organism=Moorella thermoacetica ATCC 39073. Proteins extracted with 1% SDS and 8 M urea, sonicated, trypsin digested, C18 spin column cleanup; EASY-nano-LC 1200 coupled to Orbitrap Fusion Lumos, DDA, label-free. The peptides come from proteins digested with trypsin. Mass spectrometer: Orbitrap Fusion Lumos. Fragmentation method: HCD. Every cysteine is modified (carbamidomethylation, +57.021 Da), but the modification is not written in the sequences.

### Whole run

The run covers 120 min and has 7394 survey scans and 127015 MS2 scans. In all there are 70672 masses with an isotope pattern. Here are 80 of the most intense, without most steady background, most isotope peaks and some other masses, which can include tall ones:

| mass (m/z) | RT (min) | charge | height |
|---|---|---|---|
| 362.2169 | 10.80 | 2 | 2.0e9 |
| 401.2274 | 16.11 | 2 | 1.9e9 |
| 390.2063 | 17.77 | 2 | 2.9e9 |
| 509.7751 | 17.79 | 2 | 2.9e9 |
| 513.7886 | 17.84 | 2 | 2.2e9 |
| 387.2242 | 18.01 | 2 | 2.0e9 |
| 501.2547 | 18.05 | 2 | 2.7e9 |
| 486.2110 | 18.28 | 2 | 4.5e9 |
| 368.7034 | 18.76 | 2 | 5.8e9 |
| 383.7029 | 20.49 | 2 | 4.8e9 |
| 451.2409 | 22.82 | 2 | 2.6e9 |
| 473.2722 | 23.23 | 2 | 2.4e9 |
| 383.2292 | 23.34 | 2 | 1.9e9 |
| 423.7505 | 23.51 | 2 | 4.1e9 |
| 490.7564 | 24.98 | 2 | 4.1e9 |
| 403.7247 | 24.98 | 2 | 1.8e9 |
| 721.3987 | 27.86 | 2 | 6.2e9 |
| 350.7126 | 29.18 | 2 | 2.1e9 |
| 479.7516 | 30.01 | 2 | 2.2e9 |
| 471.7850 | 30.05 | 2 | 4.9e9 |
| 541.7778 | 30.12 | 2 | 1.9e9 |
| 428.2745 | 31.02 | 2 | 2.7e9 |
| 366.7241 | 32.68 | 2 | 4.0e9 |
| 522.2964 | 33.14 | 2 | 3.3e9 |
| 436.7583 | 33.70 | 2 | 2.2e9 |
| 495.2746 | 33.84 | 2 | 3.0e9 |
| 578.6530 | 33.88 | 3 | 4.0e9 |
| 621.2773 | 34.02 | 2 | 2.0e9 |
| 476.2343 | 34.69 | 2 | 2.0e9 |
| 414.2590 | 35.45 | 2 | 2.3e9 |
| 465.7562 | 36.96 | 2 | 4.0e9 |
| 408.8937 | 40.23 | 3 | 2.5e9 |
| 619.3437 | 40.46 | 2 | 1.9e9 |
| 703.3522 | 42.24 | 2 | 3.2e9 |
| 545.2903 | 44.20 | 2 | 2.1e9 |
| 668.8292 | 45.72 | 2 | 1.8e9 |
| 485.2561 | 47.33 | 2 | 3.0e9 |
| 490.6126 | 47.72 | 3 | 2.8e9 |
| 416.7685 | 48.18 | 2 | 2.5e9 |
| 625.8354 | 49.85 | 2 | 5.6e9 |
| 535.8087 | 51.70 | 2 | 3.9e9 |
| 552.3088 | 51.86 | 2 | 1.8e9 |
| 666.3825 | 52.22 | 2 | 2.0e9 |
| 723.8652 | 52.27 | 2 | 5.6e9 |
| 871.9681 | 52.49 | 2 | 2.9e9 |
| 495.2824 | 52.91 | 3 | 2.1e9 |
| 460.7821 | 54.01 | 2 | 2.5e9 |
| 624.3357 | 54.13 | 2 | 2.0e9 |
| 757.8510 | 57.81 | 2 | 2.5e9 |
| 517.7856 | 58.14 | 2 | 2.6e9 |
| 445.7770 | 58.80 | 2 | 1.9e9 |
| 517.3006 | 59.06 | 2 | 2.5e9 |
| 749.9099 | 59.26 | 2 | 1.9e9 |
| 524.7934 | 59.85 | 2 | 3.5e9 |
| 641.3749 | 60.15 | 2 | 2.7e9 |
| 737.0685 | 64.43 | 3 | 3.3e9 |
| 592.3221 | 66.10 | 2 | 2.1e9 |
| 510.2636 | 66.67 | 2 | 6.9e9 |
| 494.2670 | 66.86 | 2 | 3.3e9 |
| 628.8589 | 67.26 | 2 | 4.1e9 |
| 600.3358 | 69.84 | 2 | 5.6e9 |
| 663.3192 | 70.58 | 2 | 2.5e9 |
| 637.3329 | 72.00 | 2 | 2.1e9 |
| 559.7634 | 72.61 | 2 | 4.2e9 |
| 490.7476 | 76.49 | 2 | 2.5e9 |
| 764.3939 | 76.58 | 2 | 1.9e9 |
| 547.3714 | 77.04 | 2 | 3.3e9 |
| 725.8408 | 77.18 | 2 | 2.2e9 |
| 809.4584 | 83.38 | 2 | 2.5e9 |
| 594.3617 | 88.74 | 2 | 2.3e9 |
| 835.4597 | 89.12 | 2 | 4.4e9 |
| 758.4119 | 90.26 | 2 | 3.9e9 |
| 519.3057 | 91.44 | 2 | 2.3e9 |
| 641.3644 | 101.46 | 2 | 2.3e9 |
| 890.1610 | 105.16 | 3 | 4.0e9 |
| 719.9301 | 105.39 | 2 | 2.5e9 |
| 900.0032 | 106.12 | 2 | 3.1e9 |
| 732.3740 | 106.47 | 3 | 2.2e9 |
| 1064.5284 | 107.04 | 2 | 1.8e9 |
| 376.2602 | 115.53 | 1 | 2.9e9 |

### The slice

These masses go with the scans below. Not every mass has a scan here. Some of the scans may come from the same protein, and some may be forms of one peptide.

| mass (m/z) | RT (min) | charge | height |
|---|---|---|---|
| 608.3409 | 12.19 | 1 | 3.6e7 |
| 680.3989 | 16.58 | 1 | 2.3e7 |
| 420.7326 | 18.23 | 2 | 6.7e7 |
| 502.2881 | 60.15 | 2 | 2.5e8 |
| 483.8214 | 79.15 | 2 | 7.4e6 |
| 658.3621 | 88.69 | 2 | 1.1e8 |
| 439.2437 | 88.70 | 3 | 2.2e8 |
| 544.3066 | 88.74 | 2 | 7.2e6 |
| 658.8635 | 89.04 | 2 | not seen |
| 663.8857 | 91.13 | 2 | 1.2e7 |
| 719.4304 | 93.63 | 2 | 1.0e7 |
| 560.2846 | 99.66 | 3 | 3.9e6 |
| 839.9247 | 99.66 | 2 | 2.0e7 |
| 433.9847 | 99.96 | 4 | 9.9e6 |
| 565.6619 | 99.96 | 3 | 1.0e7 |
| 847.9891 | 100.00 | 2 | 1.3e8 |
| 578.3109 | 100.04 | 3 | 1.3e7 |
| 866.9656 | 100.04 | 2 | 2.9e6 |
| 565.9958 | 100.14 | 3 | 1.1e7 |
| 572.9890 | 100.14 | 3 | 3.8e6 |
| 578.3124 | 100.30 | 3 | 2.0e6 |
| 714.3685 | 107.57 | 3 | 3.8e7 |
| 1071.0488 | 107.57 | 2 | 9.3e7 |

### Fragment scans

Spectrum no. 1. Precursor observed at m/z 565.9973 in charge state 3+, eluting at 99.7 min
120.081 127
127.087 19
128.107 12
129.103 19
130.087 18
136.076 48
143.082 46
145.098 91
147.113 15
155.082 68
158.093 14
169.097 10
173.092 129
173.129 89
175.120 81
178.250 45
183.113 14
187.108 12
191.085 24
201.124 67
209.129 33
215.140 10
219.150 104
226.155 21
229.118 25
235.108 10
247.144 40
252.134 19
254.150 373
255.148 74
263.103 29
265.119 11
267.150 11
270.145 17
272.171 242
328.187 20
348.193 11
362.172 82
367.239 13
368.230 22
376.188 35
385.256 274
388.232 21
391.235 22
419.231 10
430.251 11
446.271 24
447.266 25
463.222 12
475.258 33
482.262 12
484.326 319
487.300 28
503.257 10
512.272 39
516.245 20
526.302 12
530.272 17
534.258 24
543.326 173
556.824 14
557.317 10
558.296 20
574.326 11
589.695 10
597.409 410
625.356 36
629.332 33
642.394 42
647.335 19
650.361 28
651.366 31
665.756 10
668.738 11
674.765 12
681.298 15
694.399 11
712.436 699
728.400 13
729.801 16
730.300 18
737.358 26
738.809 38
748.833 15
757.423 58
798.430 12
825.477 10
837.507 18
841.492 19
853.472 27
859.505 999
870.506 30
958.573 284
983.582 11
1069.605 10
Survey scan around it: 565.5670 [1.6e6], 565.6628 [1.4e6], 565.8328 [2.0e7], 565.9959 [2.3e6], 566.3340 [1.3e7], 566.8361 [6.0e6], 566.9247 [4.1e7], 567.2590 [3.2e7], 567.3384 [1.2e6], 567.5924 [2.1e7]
Peak assignments: 158.093 y1-NH3, 173.129 a2, 175.120 y1, 183.113 b2-H2O, 201.124 b2, 272.171 y5²⁺, 446.271 y4, 526.302 y5-NH3, 543.326 y5, 556.824 y10²⁺, 642.394 y6, 757.423 y7, 825.477 b8, 853.472 y8-NH3, 870.506 y8, 983.582 y9
Proposed peptide: VTPATLEIIDVPGLTR with an M+1 precursor, 99%
Source protein: Ribosome-binding ATPase YchF (ychF, Q2RFN0)

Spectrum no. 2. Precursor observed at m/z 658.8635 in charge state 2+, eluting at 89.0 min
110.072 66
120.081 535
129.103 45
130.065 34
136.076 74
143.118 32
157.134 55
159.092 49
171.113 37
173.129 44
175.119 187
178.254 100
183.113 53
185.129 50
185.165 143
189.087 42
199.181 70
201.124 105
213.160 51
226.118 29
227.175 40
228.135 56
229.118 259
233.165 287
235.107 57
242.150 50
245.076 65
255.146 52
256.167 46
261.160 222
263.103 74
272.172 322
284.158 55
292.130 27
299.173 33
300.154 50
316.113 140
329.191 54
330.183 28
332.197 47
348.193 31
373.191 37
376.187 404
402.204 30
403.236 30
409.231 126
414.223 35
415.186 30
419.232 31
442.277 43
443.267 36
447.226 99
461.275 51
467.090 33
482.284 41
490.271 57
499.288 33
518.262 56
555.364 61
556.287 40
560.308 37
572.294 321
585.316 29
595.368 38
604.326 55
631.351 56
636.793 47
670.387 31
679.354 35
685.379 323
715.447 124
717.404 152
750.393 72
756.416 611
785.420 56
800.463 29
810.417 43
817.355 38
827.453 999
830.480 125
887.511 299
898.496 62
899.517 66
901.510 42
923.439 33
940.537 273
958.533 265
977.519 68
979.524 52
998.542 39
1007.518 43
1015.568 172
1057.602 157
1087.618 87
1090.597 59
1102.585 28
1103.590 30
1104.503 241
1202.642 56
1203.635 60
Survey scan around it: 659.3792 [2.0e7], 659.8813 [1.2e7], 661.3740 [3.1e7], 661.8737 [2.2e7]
Peak assignments: 110.072 imm. H, 120.081 imm. F, 136.076 imm. Y, 157.134 int(LA-CO), 175.119 y1, 185.129 int(LA), 201.124 a2, 229.118 b2, 233.165 int(FL-CO), 235.107 int(DF-CO), 255.146 y2-NH3, 256.167 int(LAA), 261.160 int(FL), 263.103 int(DF), 272.172 y2, 332.197 int(FLA), 348.193 a3, 376.187 b3, 403.236 int(FLAA), 409.231 y3, 419.232 int(AALY), 447.226 int(DFLA), 560.308 b5, 572.294 y4, 631.351 b6, 685.379 y5, 756.416 y6, 827.453 y7, 940.537 y8, 1202.642 y10
Proposed peptide: LDFLAALYHPR with an M+1 precursor, 99%
Source protein: Ribosome-binding ATPase YchF (ychF, Q2RFN0)

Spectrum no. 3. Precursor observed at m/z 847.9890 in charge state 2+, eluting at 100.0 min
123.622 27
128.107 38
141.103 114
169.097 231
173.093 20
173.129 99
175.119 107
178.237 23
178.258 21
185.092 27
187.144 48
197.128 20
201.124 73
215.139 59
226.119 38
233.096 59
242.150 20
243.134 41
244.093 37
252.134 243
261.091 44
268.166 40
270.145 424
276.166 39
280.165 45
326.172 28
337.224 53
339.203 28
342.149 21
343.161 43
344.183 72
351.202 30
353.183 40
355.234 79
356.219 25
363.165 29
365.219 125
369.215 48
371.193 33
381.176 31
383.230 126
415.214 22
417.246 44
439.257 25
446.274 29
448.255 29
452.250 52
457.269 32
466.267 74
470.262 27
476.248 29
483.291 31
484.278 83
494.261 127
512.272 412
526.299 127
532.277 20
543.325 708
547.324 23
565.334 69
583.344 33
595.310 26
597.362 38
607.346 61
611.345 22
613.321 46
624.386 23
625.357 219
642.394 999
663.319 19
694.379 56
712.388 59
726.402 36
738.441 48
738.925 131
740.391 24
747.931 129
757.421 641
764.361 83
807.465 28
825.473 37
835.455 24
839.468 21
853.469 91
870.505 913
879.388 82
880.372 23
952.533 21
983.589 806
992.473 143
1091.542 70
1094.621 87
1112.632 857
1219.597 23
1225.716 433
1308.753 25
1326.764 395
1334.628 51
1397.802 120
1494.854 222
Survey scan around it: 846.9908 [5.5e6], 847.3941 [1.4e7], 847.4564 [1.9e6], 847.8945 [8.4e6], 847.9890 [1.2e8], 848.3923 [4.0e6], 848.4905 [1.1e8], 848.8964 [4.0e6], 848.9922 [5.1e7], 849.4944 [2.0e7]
Peak assignments: 141.103 int(PA-CO), 169.097 int(PA), 173.093 int(AT), 173.129 a2, 175.119 y1, 187.144 int(TL-CO), 197.128 int(VP), 201.124 b2, 215.139 int(TL), 243.134 int(LE), 252.134 int(TPA-H2O), 268.166 int(PGL), 270.145 int(TPA), 276.166 y2, 280.165 b3-H2O, 326.172 int(TLE-H2O), 344.183 int(TLE), 351.202 b4-H2O, 356.219 int(LEI), 369.215 b4, 371.193 int(TPAT), 383.230 int(PATL), 446.274 y4, 452.250 b5-H2O, 457.269 int(TLEI), 470.262 b5, 483.291 y9-H2O²⁺, 512.272 int(PATLE), 526.299 y5-NH3, 543.325 y5, 565.334 b6-H2O, 583.344 b6, 624.386 y6-H2O, 625.357 int(PATLEI), 642.394 y6, 694.379 b7-H2O, 712.388 b7, 738.925 y14-H2O²⁺, 740.391 y7-NH3, 747.931 y14²⁺, 757.421 y7, 807.465 b8-H2O, 825.473 b8, 839.468 precursor-NH3²⁺, 870.505 y8, 983.589 y9, 1094.621 y10-H2O, 1112.632 y10, 1225.716 y11, 1308.753 y12-H2O, 1326.764 y12, 1397.802 y13, 1494.854 y14
Proposed peptide: VTPATLEIIDVPGLTR, 99%
Source protein: Ribosome-binding ATPase YchF (ychF, Q2RFN0)
Another precursor seems to contribute: EMVDQVLDTMDLER [z=2] - 261.091 b2, 417.246 y3, 532.277 y4, 663.319 y5, 764.361 y6, 879.388 y7, 992.473 y8, 1091.542 y9, 1219.597 y10, 1334.628 y11

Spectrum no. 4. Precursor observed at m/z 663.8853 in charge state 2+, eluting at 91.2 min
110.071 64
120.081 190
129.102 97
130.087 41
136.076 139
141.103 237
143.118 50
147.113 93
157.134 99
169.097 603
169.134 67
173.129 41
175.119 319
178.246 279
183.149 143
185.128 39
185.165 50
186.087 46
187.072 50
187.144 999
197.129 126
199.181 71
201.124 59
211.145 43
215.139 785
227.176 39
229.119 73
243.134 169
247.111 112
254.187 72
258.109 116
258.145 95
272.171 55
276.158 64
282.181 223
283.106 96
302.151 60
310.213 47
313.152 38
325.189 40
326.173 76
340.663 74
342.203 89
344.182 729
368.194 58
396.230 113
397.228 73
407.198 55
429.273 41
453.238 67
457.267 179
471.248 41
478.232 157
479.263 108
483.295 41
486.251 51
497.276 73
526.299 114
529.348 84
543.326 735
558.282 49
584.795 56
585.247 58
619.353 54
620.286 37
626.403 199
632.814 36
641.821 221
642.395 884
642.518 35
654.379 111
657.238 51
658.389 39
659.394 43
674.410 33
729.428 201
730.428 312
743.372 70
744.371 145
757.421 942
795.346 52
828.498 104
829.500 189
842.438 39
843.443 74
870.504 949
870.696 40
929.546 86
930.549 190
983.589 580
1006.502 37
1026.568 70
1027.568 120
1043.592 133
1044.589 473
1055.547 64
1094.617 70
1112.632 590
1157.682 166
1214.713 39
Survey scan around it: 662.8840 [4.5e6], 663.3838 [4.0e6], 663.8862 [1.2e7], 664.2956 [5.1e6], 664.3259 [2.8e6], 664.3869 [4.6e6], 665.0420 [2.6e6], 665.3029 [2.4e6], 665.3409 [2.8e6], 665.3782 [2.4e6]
Relative to scan 3, this peptide measures about 368.21 Da lighter. Shared peaks include scan 3's y1, y5, y6, y7, y8, y9 and y10. Moved by the same mass: that scan's b6 to 215.139 (b2 here), b7 to 344.182 (b3 here), b8 to 457.267 (b4 here).
Peak assignments: 175.119 y1, 187.144 a2, 197.129 b2-H2O, 199.181 int(II-CO), 201.124 int(ID-CO), 215.139 b2, 227.176 int(II), 229.119 int(ID), 243.134 int(LE), 326.173 b3-H2O, 342.203 int(IID), 344.182 b3, 429.273 a4, 457.267 b4, 471.248 int(EIID), 483.295 y9-H2O²⁺, 526.299 y5-NH3, 543.326 y5, 642.395 y6, 757.421 y7, 870.504 y8, 983.589 y9, 1094.617 y10-H2O, 1112.632 y10
Proposed peptide: TLEIIDVPGLTR, 99%
Source protein: Ribosome-binding ATPase YchF (ychF, Q2RFN0)

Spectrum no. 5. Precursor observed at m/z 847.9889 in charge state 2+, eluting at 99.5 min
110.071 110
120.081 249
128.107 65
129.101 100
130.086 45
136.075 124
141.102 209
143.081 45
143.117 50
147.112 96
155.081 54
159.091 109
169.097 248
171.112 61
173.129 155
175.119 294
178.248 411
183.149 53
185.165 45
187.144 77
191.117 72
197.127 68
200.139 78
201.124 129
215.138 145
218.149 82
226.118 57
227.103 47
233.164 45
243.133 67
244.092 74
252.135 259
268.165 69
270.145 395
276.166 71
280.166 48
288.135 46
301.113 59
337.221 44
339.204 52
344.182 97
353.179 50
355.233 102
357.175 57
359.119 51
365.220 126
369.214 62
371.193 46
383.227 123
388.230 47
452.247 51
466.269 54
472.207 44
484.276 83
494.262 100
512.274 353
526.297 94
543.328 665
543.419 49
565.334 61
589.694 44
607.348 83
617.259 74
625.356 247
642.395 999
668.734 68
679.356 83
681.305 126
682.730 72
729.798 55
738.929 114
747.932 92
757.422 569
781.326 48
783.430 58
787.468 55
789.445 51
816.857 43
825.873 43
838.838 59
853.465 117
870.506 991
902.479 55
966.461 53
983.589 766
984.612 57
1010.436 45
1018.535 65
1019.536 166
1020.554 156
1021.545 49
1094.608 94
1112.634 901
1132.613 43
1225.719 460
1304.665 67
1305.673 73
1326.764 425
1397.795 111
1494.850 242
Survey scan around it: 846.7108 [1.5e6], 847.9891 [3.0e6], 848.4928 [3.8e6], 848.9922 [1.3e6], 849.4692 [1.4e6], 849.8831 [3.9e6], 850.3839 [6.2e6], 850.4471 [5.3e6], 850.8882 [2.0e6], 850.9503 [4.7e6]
The same precursor as scan 3. The peaks in common include that scan's y8, y9, y10, y11, y12, y13, y14 and y14²⁺.
Peak assignments: 141.102 int(PA-CO), 143.117 int(GL-CO), 155.081 int(PG), 169.097 int(PA), 171.112 int(GL), 173.129 a2, 175.119 y1, 187.144 int(TL-CO), 197.127 int(VP), 201.124 b2, 215.138 int(TL), 243.133 int(LE), 252.135 int(TPA-H2O), 268.165 int(PGL), 270.145 int(TPA), 276.166 y2, 280.166 b3-H2O, 344.182 int(TLE), 369.214 b4, 371.193 int(TPAT), 383.227 int(PATL), 452.247 b5-H2O, 512.274 int(PATLE), 526.297 y5-NH3, 543.328 y5, 565.334 b6-H2O, 625.356 int(PATLEI), 642.395 y6, 738.929 y14-H2O²⁺, 747.932 y14²⁺, 757.422 y7, 789.445 y15-H2O²⁺, 870.506 y8, 983.589 y9, 1112.634 y10, 1225.719 y11, 1326.764 y12, 1397.795 y13, 1494.850 y14
Proposed peptide: VTPATLEIIDVPGLTR, 99%
Source protein: Ribosome-binding ATPase YchF (ychF, Q2RFN0)

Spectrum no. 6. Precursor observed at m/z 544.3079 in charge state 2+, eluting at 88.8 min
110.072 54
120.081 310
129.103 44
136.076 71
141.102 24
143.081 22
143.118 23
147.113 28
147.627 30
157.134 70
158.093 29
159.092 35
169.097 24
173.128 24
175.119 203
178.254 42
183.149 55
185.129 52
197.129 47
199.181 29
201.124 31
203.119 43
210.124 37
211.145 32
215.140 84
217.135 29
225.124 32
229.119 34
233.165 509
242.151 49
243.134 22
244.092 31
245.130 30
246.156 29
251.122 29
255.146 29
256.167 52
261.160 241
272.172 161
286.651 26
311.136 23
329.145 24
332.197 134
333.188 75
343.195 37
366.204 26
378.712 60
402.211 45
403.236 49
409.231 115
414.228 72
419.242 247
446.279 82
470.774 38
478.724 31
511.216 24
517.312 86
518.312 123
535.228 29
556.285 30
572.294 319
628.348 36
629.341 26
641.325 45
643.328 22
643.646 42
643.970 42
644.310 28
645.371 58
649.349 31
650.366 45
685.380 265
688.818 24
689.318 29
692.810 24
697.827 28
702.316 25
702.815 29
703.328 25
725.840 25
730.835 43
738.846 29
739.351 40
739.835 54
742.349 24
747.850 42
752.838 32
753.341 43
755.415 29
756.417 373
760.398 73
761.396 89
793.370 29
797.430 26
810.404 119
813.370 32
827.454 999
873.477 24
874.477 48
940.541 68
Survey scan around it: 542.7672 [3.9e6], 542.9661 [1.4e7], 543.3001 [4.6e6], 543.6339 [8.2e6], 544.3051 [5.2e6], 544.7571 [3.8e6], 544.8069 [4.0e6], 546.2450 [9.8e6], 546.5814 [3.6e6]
Peak assignments: 110.072 imm. H, 120.081 imm. F, 136.076 imm. Y, 143.081 int(AA), 157.134 int(LA-CO), 158.093 y1-NH3, 175.119 y1, 185.129 int(LA), 233.165 a2, 255.146 y2-NH3, 256.167 int(LAA), 261.160 b2, 272.172 y2, 286.651 y4²⁺, 332.197 b3, 343.195 y5²⁺, 378.712 y6²⁺, 403.236 b4, 409.231 y3, 414.228 y7²⁺, 470.774 y8²⁺, 572.294 y4, 685.380 y5, 756.417 y6, 827.454 y7, 940.541 y8
Proposed peptide: FLAALYHPR, 99%
Source protein: Ribosome-binding ATPase YchF (ychF, Q2RFN0)

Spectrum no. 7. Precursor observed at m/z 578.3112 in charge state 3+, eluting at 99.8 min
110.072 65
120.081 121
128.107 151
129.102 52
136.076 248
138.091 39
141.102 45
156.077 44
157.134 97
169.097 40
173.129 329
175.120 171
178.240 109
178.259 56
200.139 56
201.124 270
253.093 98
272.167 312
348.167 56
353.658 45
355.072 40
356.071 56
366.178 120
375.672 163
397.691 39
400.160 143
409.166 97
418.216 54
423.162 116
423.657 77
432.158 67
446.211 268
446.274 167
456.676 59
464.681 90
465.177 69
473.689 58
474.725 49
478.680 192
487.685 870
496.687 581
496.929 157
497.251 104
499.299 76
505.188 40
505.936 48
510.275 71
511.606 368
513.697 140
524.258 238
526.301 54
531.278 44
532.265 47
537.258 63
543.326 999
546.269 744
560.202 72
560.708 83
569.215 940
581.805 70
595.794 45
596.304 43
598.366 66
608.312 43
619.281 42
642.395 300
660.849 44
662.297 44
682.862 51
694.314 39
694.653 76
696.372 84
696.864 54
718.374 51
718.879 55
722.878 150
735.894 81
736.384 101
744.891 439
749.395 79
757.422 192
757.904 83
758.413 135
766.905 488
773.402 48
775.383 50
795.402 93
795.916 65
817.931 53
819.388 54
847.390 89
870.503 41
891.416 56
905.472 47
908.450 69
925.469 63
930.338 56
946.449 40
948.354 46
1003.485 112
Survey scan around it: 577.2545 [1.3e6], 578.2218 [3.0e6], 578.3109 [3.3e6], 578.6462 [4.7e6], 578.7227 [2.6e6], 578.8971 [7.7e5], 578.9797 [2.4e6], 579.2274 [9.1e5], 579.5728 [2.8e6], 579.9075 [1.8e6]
Against scan 3, the neutral mass is about 37.95 Da heavier. Recurring here: that scan's b2, y1, y4, y5, y6, y7 and y8. Shifted by that mass, divided by the ion's charge: that scan's y14²⁺ to 766.905.
Peak assignments: 173.129 a2, 175.120 y1, 201.124 b2, 272.167 y5²⁺, 446.274 y4, 511.606 y14³⁺, 526.301 y5-NH3, 543.326 y5, 642.395 y6, 682.862 y12²⁺, 718.374 y13²⁺, 718.879 y13²⁺+i, 757.422 y7, 757.904 y14-H2O²⁺, 758.413 y14-H2O²⁺+i, 766.905 y14²⁺, 870.503 y8
Proposed peptide: VTPATLEIIDVPGLTR with a calcium ion in place of two protons (+37.947 Da); the site is not settled, 90%
Source protein: Ribosome-binding ATPase YchF (ychF, Q2RFN0)

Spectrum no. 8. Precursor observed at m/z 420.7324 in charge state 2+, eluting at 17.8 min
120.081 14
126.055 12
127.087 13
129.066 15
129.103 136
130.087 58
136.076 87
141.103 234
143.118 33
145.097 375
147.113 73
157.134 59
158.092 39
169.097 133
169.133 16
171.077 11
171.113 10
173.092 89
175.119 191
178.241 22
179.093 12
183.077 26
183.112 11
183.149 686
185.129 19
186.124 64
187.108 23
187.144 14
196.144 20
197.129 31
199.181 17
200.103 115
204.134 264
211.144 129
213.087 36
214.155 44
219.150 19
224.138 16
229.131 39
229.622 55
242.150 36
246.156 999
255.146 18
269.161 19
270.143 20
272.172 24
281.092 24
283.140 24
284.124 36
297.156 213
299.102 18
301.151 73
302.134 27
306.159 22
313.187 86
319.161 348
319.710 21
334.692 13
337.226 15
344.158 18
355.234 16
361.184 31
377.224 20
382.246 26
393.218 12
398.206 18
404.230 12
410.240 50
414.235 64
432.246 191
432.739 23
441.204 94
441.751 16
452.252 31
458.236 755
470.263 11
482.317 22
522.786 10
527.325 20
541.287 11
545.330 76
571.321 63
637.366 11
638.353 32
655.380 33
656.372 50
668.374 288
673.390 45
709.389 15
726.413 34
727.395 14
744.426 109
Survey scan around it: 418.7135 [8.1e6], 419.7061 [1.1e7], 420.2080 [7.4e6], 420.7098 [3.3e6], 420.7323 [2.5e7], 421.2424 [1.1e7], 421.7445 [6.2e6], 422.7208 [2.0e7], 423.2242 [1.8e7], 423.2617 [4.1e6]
Peak assignments: 145.097 a2, 158.092 y1-NH3, 173.092 b2, 175.119 y1, 183.149 int(PI-CO), 211.144 int(PI), 213.087 int(PD), 229.131 y2-NH3, 229.622 y4²⁺, 242.150 a3, 246.156 y2, 270.143 b3, 284.124 int(PDA), 334.692 y6²⁺, 344.158 y3-NH3, 361.184 y3, 458.236 y4, 571.321 y5, 668.374 y6
Proposed peptide: TAPIPDAR, 99%
Source protein: Ribosome-binding ATPase YchF (ychF, Q2RFN0)
Another precursor seems to contribute: PAQILDGK [z=2] - 147.113 y1, 169.097 b2, 204.134 y2, 297.156 b3, 319.161 y3, 410.240 b4, 432.246 y4, 545.330 y5, 638.353 b6, 673.390 y6, 744.426 y7

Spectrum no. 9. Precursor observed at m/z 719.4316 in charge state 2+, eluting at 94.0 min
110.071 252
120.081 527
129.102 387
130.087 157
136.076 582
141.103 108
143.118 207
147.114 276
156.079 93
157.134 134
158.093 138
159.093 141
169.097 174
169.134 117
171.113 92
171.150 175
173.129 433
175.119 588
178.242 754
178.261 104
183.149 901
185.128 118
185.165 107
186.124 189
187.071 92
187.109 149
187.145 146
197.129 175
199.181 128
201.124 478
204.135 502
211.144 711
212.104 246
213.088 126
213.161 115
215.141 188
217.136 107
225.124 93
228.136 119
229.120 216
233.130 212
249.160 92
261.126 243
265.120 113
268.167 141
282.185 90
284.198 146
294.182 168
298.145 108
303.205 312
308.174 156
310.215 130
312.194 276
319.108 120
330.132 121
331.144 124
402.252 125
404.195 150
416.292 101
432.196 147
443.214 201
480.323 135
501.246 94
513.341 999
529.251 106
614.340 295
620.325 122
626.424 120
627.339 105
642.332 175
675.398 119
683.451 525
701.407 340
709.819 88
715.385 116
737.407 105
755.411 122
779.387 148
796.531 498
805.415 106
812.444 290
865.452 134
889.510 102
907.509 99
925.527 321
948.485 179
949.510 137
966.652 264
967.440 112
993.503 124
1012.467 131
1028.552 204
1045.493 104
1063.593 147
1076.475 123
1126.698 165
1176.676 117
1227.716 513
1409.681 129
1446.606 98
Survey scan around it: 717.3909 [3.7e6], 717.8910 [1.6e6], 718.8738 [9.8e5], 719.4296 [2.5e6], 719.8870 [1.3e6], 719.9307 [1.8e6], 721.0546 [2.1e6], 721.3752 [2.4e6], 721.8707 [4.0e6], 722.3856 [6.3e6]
Peak assignments: 129.102 y1-H2O, 130.087 y1-NH3, 147.114 y1, 183.149 a2, 186.124 y2-H2O, 187.109 y2-NH3, 204.135 y2, 211.144 b2, 268.167 int(GLP), 284.198 a3, 294.182 b3-H2O, 303.205 y3, 310.215 int(PLV), 312.194 b3, 319.108 int(TCG), 331.144 int(CGI), 416.292 y4, 432.196 int(LTCG), 513.341 y5, 529.251 b5, 614.340 a6, 626.424 y6, 642.332 b6, 683.451 y7, 737.407 b7-H2O, 755.411 b7, 796.531 y8, 812.444 b8, 907.509 b9-H2O, 925.527 b9, 966.652 y10, 1227.716 y12
Proposed peptide: PLTCGIIGLPLVGK, 99%
Source protein: Ribosome-binding ATPase YchF (ychF, Q2RFN0)

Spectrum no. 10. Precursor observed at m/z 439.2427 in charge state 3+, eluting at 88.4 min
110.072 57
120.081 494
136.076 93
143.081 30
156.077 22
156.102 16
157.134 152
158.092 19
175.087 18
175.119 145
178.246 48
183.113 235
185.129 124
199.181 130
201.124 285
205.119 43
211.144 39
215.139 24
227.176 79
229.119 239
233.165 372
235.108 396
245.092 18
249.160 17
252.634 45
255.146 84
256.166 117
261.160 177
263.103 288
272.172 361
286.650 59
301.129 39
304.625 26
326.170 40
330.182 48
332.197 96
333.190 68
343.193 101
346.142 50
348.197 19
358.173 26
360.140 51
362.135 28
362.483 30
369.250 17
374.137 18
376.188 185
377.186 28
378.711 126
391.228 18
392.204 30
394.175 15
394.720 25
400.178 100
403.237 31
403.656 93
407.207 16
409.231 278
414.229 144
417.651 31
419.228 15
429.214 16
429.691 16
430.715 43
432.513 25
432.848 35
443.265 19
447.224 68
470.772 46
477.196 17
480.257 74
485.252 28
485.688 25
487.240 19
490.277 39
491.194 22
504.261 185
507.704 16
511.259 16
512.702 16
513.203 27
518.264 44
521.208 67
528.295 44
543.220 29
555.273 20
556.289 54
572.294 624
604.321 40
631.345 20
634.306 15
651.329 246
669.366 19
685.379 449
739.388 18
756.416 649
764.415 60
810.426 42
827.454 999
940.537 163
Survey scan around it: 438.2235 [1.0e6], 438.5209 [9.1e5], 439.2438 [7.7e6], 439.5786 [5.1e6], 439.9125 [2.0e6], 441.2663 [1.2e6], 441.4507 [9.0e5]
Against scan 6, this peptide measures about 228.11 Da heavier. The two peak together, so the shorter may have broken off the longer in the ion source. The peaks in common include scan 6's y5, y5²⁺, y6, y6²⁺, y7, y7²⁺, y8 and y8²⁺. Shifted by that mass: scan 6's b4 to 631.345 (b6 here).
Peak assignments: 110.072 imm. H, 120.081 imm. F, 136.076 imm. Y, 143.081 int(AA), 157.134 int(LA-CO), 158.092 y1-NH3, 175.119 y1, 185.129 int(LA), 201.124 a2, 205.119 y3²⁺, 229.119 b2, 233.165 int(FL-CO), 235.108 int(DF-CO), 255.146 y2-NH3, 256.166 int(LAA), 261.160 int(FL), 263.103 int(DF), 272.172 y2, 286.650 y4²⁺, 301.129 int(YH), 332.197 int(FLA), 343.193 y5²⁺, 358.173 b3-H2O, 369.250 int(LAAL), 376.188 b3, 378.711 y6²⁺, 392.204 y3-NH3, 403.237 int(FLAA), 409.231 y3, 414.229 y7²⁺, 419.228 int(AALY), 447.224 int(DFLA), 470.772 y8²⁺, 485.252 int(ALYH), 555.273 y4-NH3, 572.294 y4, 631.345 b6, 685.379 y5, 739.388 y6-NH3, 756.416 y6, 810.426 y7-NH3, 827.454 y7, 940.537 y8
Proposed peptide: LDFLAALYHPR, 99%
Source protein: Ribosome-binding ATPase YchF (ychF, Q2RFN0)

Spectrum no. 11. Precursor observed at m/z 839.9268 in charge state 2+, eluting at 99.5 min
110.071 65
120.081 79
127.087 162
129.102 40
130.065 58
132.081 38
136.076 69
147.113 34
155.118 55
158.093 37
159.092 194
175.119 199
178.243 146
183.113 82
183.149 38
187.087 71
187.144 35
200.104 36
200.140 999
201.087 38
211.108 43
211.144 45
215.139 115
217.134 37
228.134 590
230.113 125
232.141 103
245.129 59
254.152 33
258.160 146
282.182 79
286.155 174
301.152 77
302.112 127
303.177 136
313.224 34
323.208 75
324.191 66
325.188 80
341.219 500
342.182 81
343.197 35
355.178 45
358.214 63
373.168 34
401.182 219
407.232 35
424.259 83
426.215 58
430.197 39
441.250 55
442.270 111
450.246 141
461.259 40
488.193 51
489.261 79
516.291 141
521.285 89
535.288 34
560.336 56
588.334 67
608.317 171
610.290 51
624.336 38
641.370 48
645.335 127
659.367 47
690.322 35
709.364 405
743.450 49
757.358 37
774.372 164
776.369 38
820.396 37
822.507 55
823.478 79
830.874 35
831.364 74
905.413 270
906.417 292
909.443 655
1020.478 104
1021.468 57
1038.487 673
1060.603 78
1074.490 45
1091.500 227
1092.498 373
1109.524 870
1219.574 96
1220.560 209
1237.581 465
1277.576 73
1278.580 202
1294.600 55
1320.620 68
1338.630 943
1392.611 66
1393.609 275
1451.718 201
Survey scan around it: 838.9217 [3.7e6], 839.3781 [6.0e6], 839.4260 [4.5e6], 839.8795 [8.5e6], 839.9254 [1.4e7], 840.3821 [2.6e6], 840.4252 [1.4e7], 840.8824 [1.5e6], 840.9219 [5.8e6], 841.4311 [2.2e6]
Peak assignments: 120.081 imm. F, 158.093 y1-NH3, 175.119 y1, 187.144 int(LT-CO), 200.104 int(QA), 200.140 a2, 201.087 int(AE), 211.108 b2-NH3, 215.139 int(LT), 228.134 b2, 230.113 int(TQ), 232.141 y2, 286.155 y3-NH3, 301.152 int(TQA), 303.177 y3, 313.224 a3, 323.208 b3-H2O, 324.191 b3-NH3, 325.188 int(LTQ-H2O), 341.219 b3, 343.197 int(LTQ), 424.259 b4-H2O, 430.197 int(TQAE), 442.270 b4, 450.246 y4, 521.285 y5, 608.317 y6, 610.290 y12-H2O²⁺, 624.336 b6-NH3, 709.364 y7, 820.396 y8-H2O, 909.443 y9, 1020.478 y10-H2O, 1021.468 y10-NH3, 1038.487 y10, 1092.498 y11-NH3, 1109.524 y11, 1219.574 y12-H2O, 1220.560 y12-NH3, 1237.581 y12, 1320.620 y13-H2O, 1338.630 y13, 1451.718 y14
Proposed peptide: NLLTQAEAETSAFAGR, 99%
Source protein: Ribosome-binding ATPase YchF (ychF, Q2RFN0)

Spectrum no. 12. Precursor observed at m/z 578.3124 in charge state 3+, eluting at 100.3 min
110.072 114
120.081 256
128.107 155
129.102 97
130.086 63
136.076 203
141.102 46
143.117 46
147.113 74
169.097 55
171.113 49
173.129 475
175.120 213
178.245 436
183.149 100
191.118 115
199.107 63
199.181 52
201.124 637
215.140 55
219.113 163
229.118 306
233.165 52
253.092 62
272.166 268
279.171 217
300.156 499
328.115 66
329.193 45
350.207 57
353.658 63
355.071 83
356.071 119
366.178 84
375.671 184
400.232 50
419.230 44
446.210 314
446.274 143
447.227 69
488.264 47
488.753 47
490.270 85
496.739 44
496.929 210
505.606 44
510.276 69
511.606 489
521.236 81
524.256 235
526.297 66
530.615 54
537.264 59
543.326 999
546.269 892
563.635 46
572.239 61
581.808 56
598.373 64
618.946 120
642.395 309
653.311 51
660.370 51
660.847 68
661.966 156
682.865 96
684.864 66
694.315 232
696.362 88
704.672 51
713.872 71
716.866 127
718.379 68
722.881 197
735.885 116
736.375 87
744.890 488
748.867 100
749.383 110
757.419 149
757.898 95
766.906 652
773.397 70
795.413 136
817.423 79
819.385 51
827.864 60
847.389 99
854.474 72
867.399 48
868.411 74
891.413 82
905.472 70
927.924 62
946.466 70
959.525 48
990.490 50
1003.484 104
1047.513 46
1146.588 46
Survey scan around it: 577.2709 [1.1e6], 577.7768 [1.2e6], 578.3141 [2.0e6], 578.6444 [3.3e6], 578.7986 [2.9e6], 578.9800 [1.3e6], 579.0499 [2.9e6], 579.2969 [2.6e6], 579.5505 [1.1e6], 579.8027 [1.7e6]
Compared with scan 3, the neutral mass is about 37.95 Da heavier. Shared peaks include that scan's b2, y1, y4, y5, y6 and y7. Shifted by that mass, divided by the ion's charge: scan 3's y14²⁺ to 766.906.
Peak assignments: 173.129 a2, 175.120 y1, 201.124 b2, 272.166 y5²⁺, 446.274 y4, 511.606 y14³⁺, 526.297 y5-NH3, 543.326 y5, 642.395 y6, 682.865 y12²⁺, 718.379 y13²⁺, 757.419 y7, 757.898 y14-H2O²⁺, 766.906 y14²⁺, 817.423 y15²⁺
Proposed peptide: VTPATLEIIDVPGLTR, carrying a potassium ion in place of a proton (+37.956 Da) at an undetermined site, 90%
Source protein: Ribosome-binding ATPase YchF (ychF, Q2RFN0)

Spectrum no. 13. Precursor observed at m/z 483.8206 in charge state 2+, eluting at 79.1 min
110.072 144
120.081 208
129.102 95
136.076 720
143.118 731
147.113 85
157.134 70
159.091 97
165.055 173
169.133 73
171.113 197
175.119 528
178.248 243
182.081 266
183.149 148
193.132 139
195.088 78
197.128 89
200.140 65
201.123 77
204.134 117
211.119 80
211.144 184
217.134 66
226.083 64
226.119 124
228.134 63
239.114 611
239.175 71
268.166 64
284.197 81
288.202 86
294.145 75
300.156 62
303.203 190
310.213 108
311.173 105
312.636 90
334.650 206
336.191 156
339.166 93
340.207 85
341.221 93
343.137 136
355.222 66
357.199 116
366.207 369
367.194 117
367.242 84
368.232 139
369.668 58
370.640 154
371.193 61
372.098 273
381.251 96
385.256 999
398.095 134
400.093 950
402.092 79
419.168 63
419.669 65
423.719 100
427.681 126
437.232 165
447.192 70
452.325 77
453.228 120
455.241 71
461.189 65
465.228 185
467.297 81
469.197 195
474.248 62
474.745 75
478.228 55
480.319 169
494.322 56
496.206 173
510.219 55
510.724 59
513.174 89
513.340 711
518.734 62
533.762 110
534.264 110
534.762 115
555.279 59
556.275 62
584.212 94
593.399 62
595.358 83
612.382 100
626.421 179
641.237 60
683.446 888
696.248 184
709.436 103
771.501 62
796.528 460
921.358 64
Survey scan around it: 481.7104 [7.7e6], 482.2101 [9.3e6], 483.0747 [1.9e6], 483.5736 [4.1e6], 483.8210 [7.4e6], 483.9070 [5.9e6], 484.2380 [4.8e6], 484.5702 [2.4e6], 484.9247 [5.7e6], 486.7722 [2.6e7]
Against scan 9, this peptide measures about 471.22 Da lighter. The peaks in common include scan 9's y1, y2, y3, y5, y6, y7 and y8. Moved by the same mass: that scan's b6 to 171.113 (b2 here), b7 to 284.197 (b3 here), b8 to 341.221 (b4 here).
Peak assignments: 129.102 y1-H2O, 143.118 a2, 147.113 y1, 171.113 b2, 204.134 y2, 268.166 int(GLP), 284.197 b3, 303.203 y3, 310.213 int(PLV), 341.221 b4, 381.251 int(IGLP), 513.340 y5, 626.421 y6, 683.446 y7, 796.528 y8
Proposed peptide: GIIGLPLVGK, 99%
Source protein: Ribosome-binding ATPase YchF (ychF, Q2RFN0)

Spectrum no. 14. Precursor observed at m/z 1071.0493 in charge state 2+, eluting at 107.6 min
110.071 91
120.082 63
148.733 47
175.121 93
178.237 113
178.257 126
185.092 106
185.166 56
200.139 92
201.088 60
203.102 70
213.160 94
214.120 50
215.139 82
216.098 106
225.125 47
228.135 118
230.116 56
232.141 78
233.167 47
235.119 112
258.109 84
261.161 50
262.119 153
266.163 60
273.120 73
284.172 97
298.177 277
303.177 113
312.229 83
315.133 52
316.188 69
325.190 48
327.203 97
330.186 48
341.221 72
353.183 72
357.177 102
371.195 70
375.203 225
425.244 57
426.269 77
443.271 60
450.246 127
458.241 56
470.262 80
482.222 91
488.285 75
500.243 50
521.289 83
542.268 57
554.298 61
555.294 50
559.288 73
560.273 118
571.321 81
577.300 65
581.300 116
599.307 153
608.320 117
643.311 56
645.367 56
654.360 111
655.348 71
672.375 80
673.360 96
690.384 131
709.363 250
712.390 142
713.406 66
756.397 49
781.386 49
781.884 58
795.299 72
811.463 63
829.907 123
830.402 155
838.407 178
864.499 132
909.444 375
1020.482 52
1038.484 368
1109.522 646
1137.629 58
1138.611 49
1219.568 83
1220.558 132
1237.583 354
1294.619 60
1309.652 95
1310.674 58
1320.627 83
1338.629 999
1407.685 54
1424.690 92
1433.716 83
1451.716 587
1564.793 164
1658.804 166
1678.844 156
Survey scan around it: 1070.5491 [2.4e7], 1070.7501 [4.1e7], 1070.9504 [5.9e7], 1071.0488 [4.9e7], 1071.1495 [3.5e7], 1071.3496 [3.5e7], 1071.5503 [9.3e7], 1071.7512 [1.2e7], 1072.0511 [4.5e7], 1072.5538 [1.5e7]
Against scan 11, the neutral mass is about 462.24 Da heavier. Shared peaks include that scan's y6, y7, y9, y10, y11, y12, y13 and y14. Shifted by that mass: scan 11's b2 to 690.384 (b6 here).
Peak assignments: 120.082 imm. F, 175.121 y1, 185.092 b2-H2O, 200.139 int(NL-CO), 201.088 int(AE), 203.102 b2, 215.139 int(TL), 228.135 int(NL), 230.116 int(TQ), 232.141 y2, 233.167 int(LF-CO), 261.161 int(LF), 262.119 int(FN), 298.177 b3-H2O, 303.177 y3, 316.188 b3, 341.221 int(NLL), 375.203 int(LFN), 450.246 y4, 488.285 int(LFNL), 521.289 y5, 559.288 b5-H2O, 560.273 b5-NH3, 577.300 b5, 608.320 y6, 672.375 b6-H2O, 673.360 b6-NH3, 690.384 b6, 709.363 y7, 838.407 y8, 909.444 y9, 1020.482 y10-H2O, 1038.484 y10, 1109.522 y11, 1219.568 y12-H2O, 1220.558 y12-NH3, 1237.583 y12, 1320.627 y13-H2O, 1338.629 y13, 1433.716 y14-H2O, 1451.716 y14, 1564.793 y15, 1678.844 y16
Proposed peptide: TTLFNLLTQAEAETSAFAGR, 99%
Source protein: Ribosome-binding ATPase YchF (ychF, Q2RFN0)

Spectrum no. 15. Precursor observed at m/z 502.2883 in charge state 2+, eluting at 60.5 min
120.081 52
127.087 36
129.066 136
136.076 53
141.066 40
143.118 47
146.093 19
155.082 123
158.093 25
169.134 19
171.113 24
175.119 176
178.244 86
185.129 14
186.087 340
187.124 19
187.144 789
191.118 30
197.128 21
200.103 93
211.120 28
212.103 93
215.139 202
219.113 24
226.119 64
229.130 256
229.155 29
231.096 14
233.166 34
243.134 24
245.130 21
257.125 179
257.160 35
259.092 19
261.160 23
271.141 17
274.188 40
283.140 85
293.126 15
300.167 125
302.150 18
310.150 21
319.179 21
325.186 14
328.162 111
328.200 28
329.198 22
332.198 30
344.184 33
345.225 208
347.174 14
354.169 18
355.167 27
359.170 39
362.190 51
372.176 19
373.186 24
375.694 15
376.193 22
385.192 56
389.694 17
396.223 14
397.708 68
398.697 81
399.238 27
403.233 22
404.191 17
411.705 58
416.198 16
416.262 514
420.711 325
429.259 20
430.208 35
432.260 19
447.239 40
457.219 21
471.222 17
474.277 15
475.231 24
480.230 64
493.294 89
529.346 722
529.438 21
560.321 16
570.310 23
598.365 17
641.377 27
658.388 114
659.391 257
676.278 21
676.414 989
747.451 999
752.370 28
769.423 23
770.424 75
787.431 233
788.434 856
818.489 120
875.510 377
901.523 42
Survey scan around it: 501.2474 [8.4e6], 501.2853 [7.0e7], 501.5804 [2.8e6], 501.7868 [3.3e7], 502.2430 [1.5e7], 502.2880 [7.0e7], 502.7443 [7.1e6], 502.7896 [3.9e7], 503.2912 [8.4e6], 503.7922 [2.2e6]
Peak assignments: 120.081 imm. F, 129.066 b2, 143.118 int(AV-CO), 158.093 a3, 171.113 int(AV), 175.119 y1, 185.129 int(LA), 186.087 b3, 191.118 int(AF-CO), 200.103 int(AGA), 219.113 int(AF), 229.130 a4, 233.166 int(FL-CO), 257.125 b4, 257.160 y2-NH3, 261.160 int(FL), 271.141 int(AGAA), 274.188 y2, 300.167 a5, 310.150 b5-H2O, 328.162 b5, 328.200 y3-NH3, 332.198 int(AFL), 345.225 y3, 347.174 int(GAAF), 399.238 y4-NH3, 403.233 int(AAFL), 416.262 y4, 447.239 a6, 457.219 b6-H2O, 475.231 b6, 529.346 y5, 570.310 b7-H2O, 659.391 y6-NH3, 676.414 y6, 747.451 y7, 818.489 y8, 875.510 y9
Proposed peptide: GAGAAFLAAVR, 99%
Source protein: Ribosome-binding ATPase YchF (ychF, Q2RFN0)

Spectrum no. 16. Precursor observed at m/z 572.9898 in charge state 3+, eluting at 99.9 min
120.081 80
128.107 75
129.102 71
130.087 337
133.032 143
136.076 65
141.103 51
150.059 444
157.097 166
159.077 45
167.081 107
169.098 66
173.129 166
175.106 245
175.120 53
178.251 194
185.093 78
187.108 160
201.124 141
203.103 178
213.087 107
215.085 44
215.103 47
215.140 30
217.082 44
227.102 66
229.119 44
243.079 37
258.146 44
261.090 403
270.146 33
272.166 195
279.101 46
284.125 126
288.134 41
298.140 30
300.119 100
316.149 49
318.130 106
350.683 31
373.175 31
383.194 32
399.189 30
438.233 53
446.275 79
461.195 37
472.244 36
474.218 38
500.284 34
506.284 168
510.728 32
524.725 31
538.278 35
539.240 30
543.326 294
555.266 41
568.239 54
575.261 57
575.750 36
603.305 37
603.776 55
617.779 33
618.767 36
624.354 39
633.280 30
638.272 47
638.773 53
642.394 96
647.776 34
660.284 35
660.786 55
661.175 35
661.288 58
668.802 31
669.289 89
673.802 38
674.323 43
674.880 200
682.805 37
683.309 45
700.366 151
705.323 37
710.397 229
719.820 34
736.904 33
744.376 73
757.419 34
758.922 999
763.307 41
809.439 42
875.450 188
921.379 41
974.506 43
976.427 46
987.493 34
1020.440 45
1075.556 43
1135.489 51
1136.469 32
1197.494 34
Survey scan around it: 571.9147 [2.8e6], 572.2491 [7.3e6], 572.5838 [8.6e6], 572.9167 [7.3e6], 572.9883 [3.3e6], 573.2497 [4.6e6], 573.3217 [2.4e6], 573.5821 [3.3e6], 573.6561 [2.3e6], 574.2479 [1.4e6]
Compared with scan 3, this peptide measures about 21.98 Da heavier. The peaks in common include that scan's b2, y1, y4, y5, y6 and y7. Moved by the same mass, divided by the ion's charge: that scan's y14²⁺ to 758.922.
Peak assignments: 173.129 a2, 175.120 y1, 201.124 b2, 270.146 int(TPA), 272.166 y5²⁺, 446.275 y4, 506.284 y14³⁺, 543.326 y5, 624.354 y11²⁺, 642.394 y6, 674.880 y12²⁺, 710.397 y13²⁺, 757.419 y7, 758.922 y14²⁺, 809.439 y15²⁺, 1075.556 b10
Proposed peptide: VTPATLEIIDVPGLTR plus a sodium ion in place of a proton (+21.982 Da), site not determined, 90%
Source protein: Ribosome-binding ATPase YchF (ychF, Q2RFN0)

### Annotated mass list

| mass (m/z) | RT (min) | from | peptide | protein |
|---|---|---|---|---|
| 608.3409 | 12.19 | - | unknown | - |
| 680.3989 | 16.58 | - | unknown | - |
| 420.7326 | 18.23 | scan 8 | TAPIPDAR | ychF |
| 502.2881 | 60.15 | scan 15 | GAGAAFLAAVR | ychF |
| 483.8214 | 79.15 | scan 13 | GIIGLPLVGK | ychF |
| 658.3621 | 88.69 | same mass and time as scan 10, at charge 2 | LDFLAALYHPR | ychF |
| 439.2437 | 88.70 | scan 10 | LDFLAALYHPR | ychF |
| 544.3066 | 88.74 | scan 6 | FLAALYHPR | ychF |
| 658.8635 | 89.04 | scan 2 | LDFLAALYHPR with an M+1 precursor | ychF |
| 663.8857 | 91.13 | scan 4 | TLEIIDVPGLTR | ychF |
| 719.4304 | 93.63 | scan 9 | PLTCGIIGLPLVGK | ychF |
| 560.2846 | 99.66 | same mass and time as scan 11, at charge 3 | NLLTQAEAETSAFAGR | ychF |
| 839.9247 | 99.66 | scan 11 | NLLTQAEAETSAFAGR | ychF |
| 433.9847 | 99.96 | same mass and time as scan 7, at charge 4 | VTPATLEIIDVPGLTR with a calcium ion in place of two protons (+37.947 Da); the site is not settled | ychF |
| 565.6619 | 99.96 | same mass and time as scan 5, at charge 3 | VTPATLEIIDVPGLTR | ychF |
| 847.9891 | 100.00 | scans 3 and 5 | VTPATLEIIDVPGLTR | ychF |
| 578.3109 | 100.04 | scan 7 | VTPATLEIIDVPGLTR plus a calcium ion in place of two protons (+37.947 Da), site not determined | ychF |
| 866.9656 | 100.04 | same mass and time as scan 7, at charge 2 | VTPATLEIIDVPGLTR + a calcium ion in place of two protons (+37.947 Da) (site open) | ychF |
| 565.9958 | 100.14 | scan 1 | VTPATLEIIDVPGLTR with an M+1 precursor | ychF |
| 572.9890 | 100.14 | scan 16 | VTPATLEIIDVPGLTR plus a sodium ion in place of a proton (+21.982 Da), site not determined | ychF |
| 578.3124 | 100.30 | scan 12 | VTPATLEIIDVPGLTR, carrying a potassium ion in place of a proton (+37.956 Da) at an undetermined site | ychF |
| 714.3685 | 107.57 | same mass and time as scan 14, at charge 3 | TTLFNLLTQAEAETSAFAGR | ychF |
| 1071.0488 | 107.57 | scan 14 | TTLFNLLTQAEAETSAFAGR | ychF |

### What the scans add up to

- Scans 1, 2, 3, 4, 5, 6, 7, 8, 9, 10, 11, 12, 13, 14, 15 and 16: 10 peptides of Ribosome-binding ATPase YchF (ychF, Q2RFN0). These scans cover residues 2-35, 42-60 and 62-88 of its 357 residues.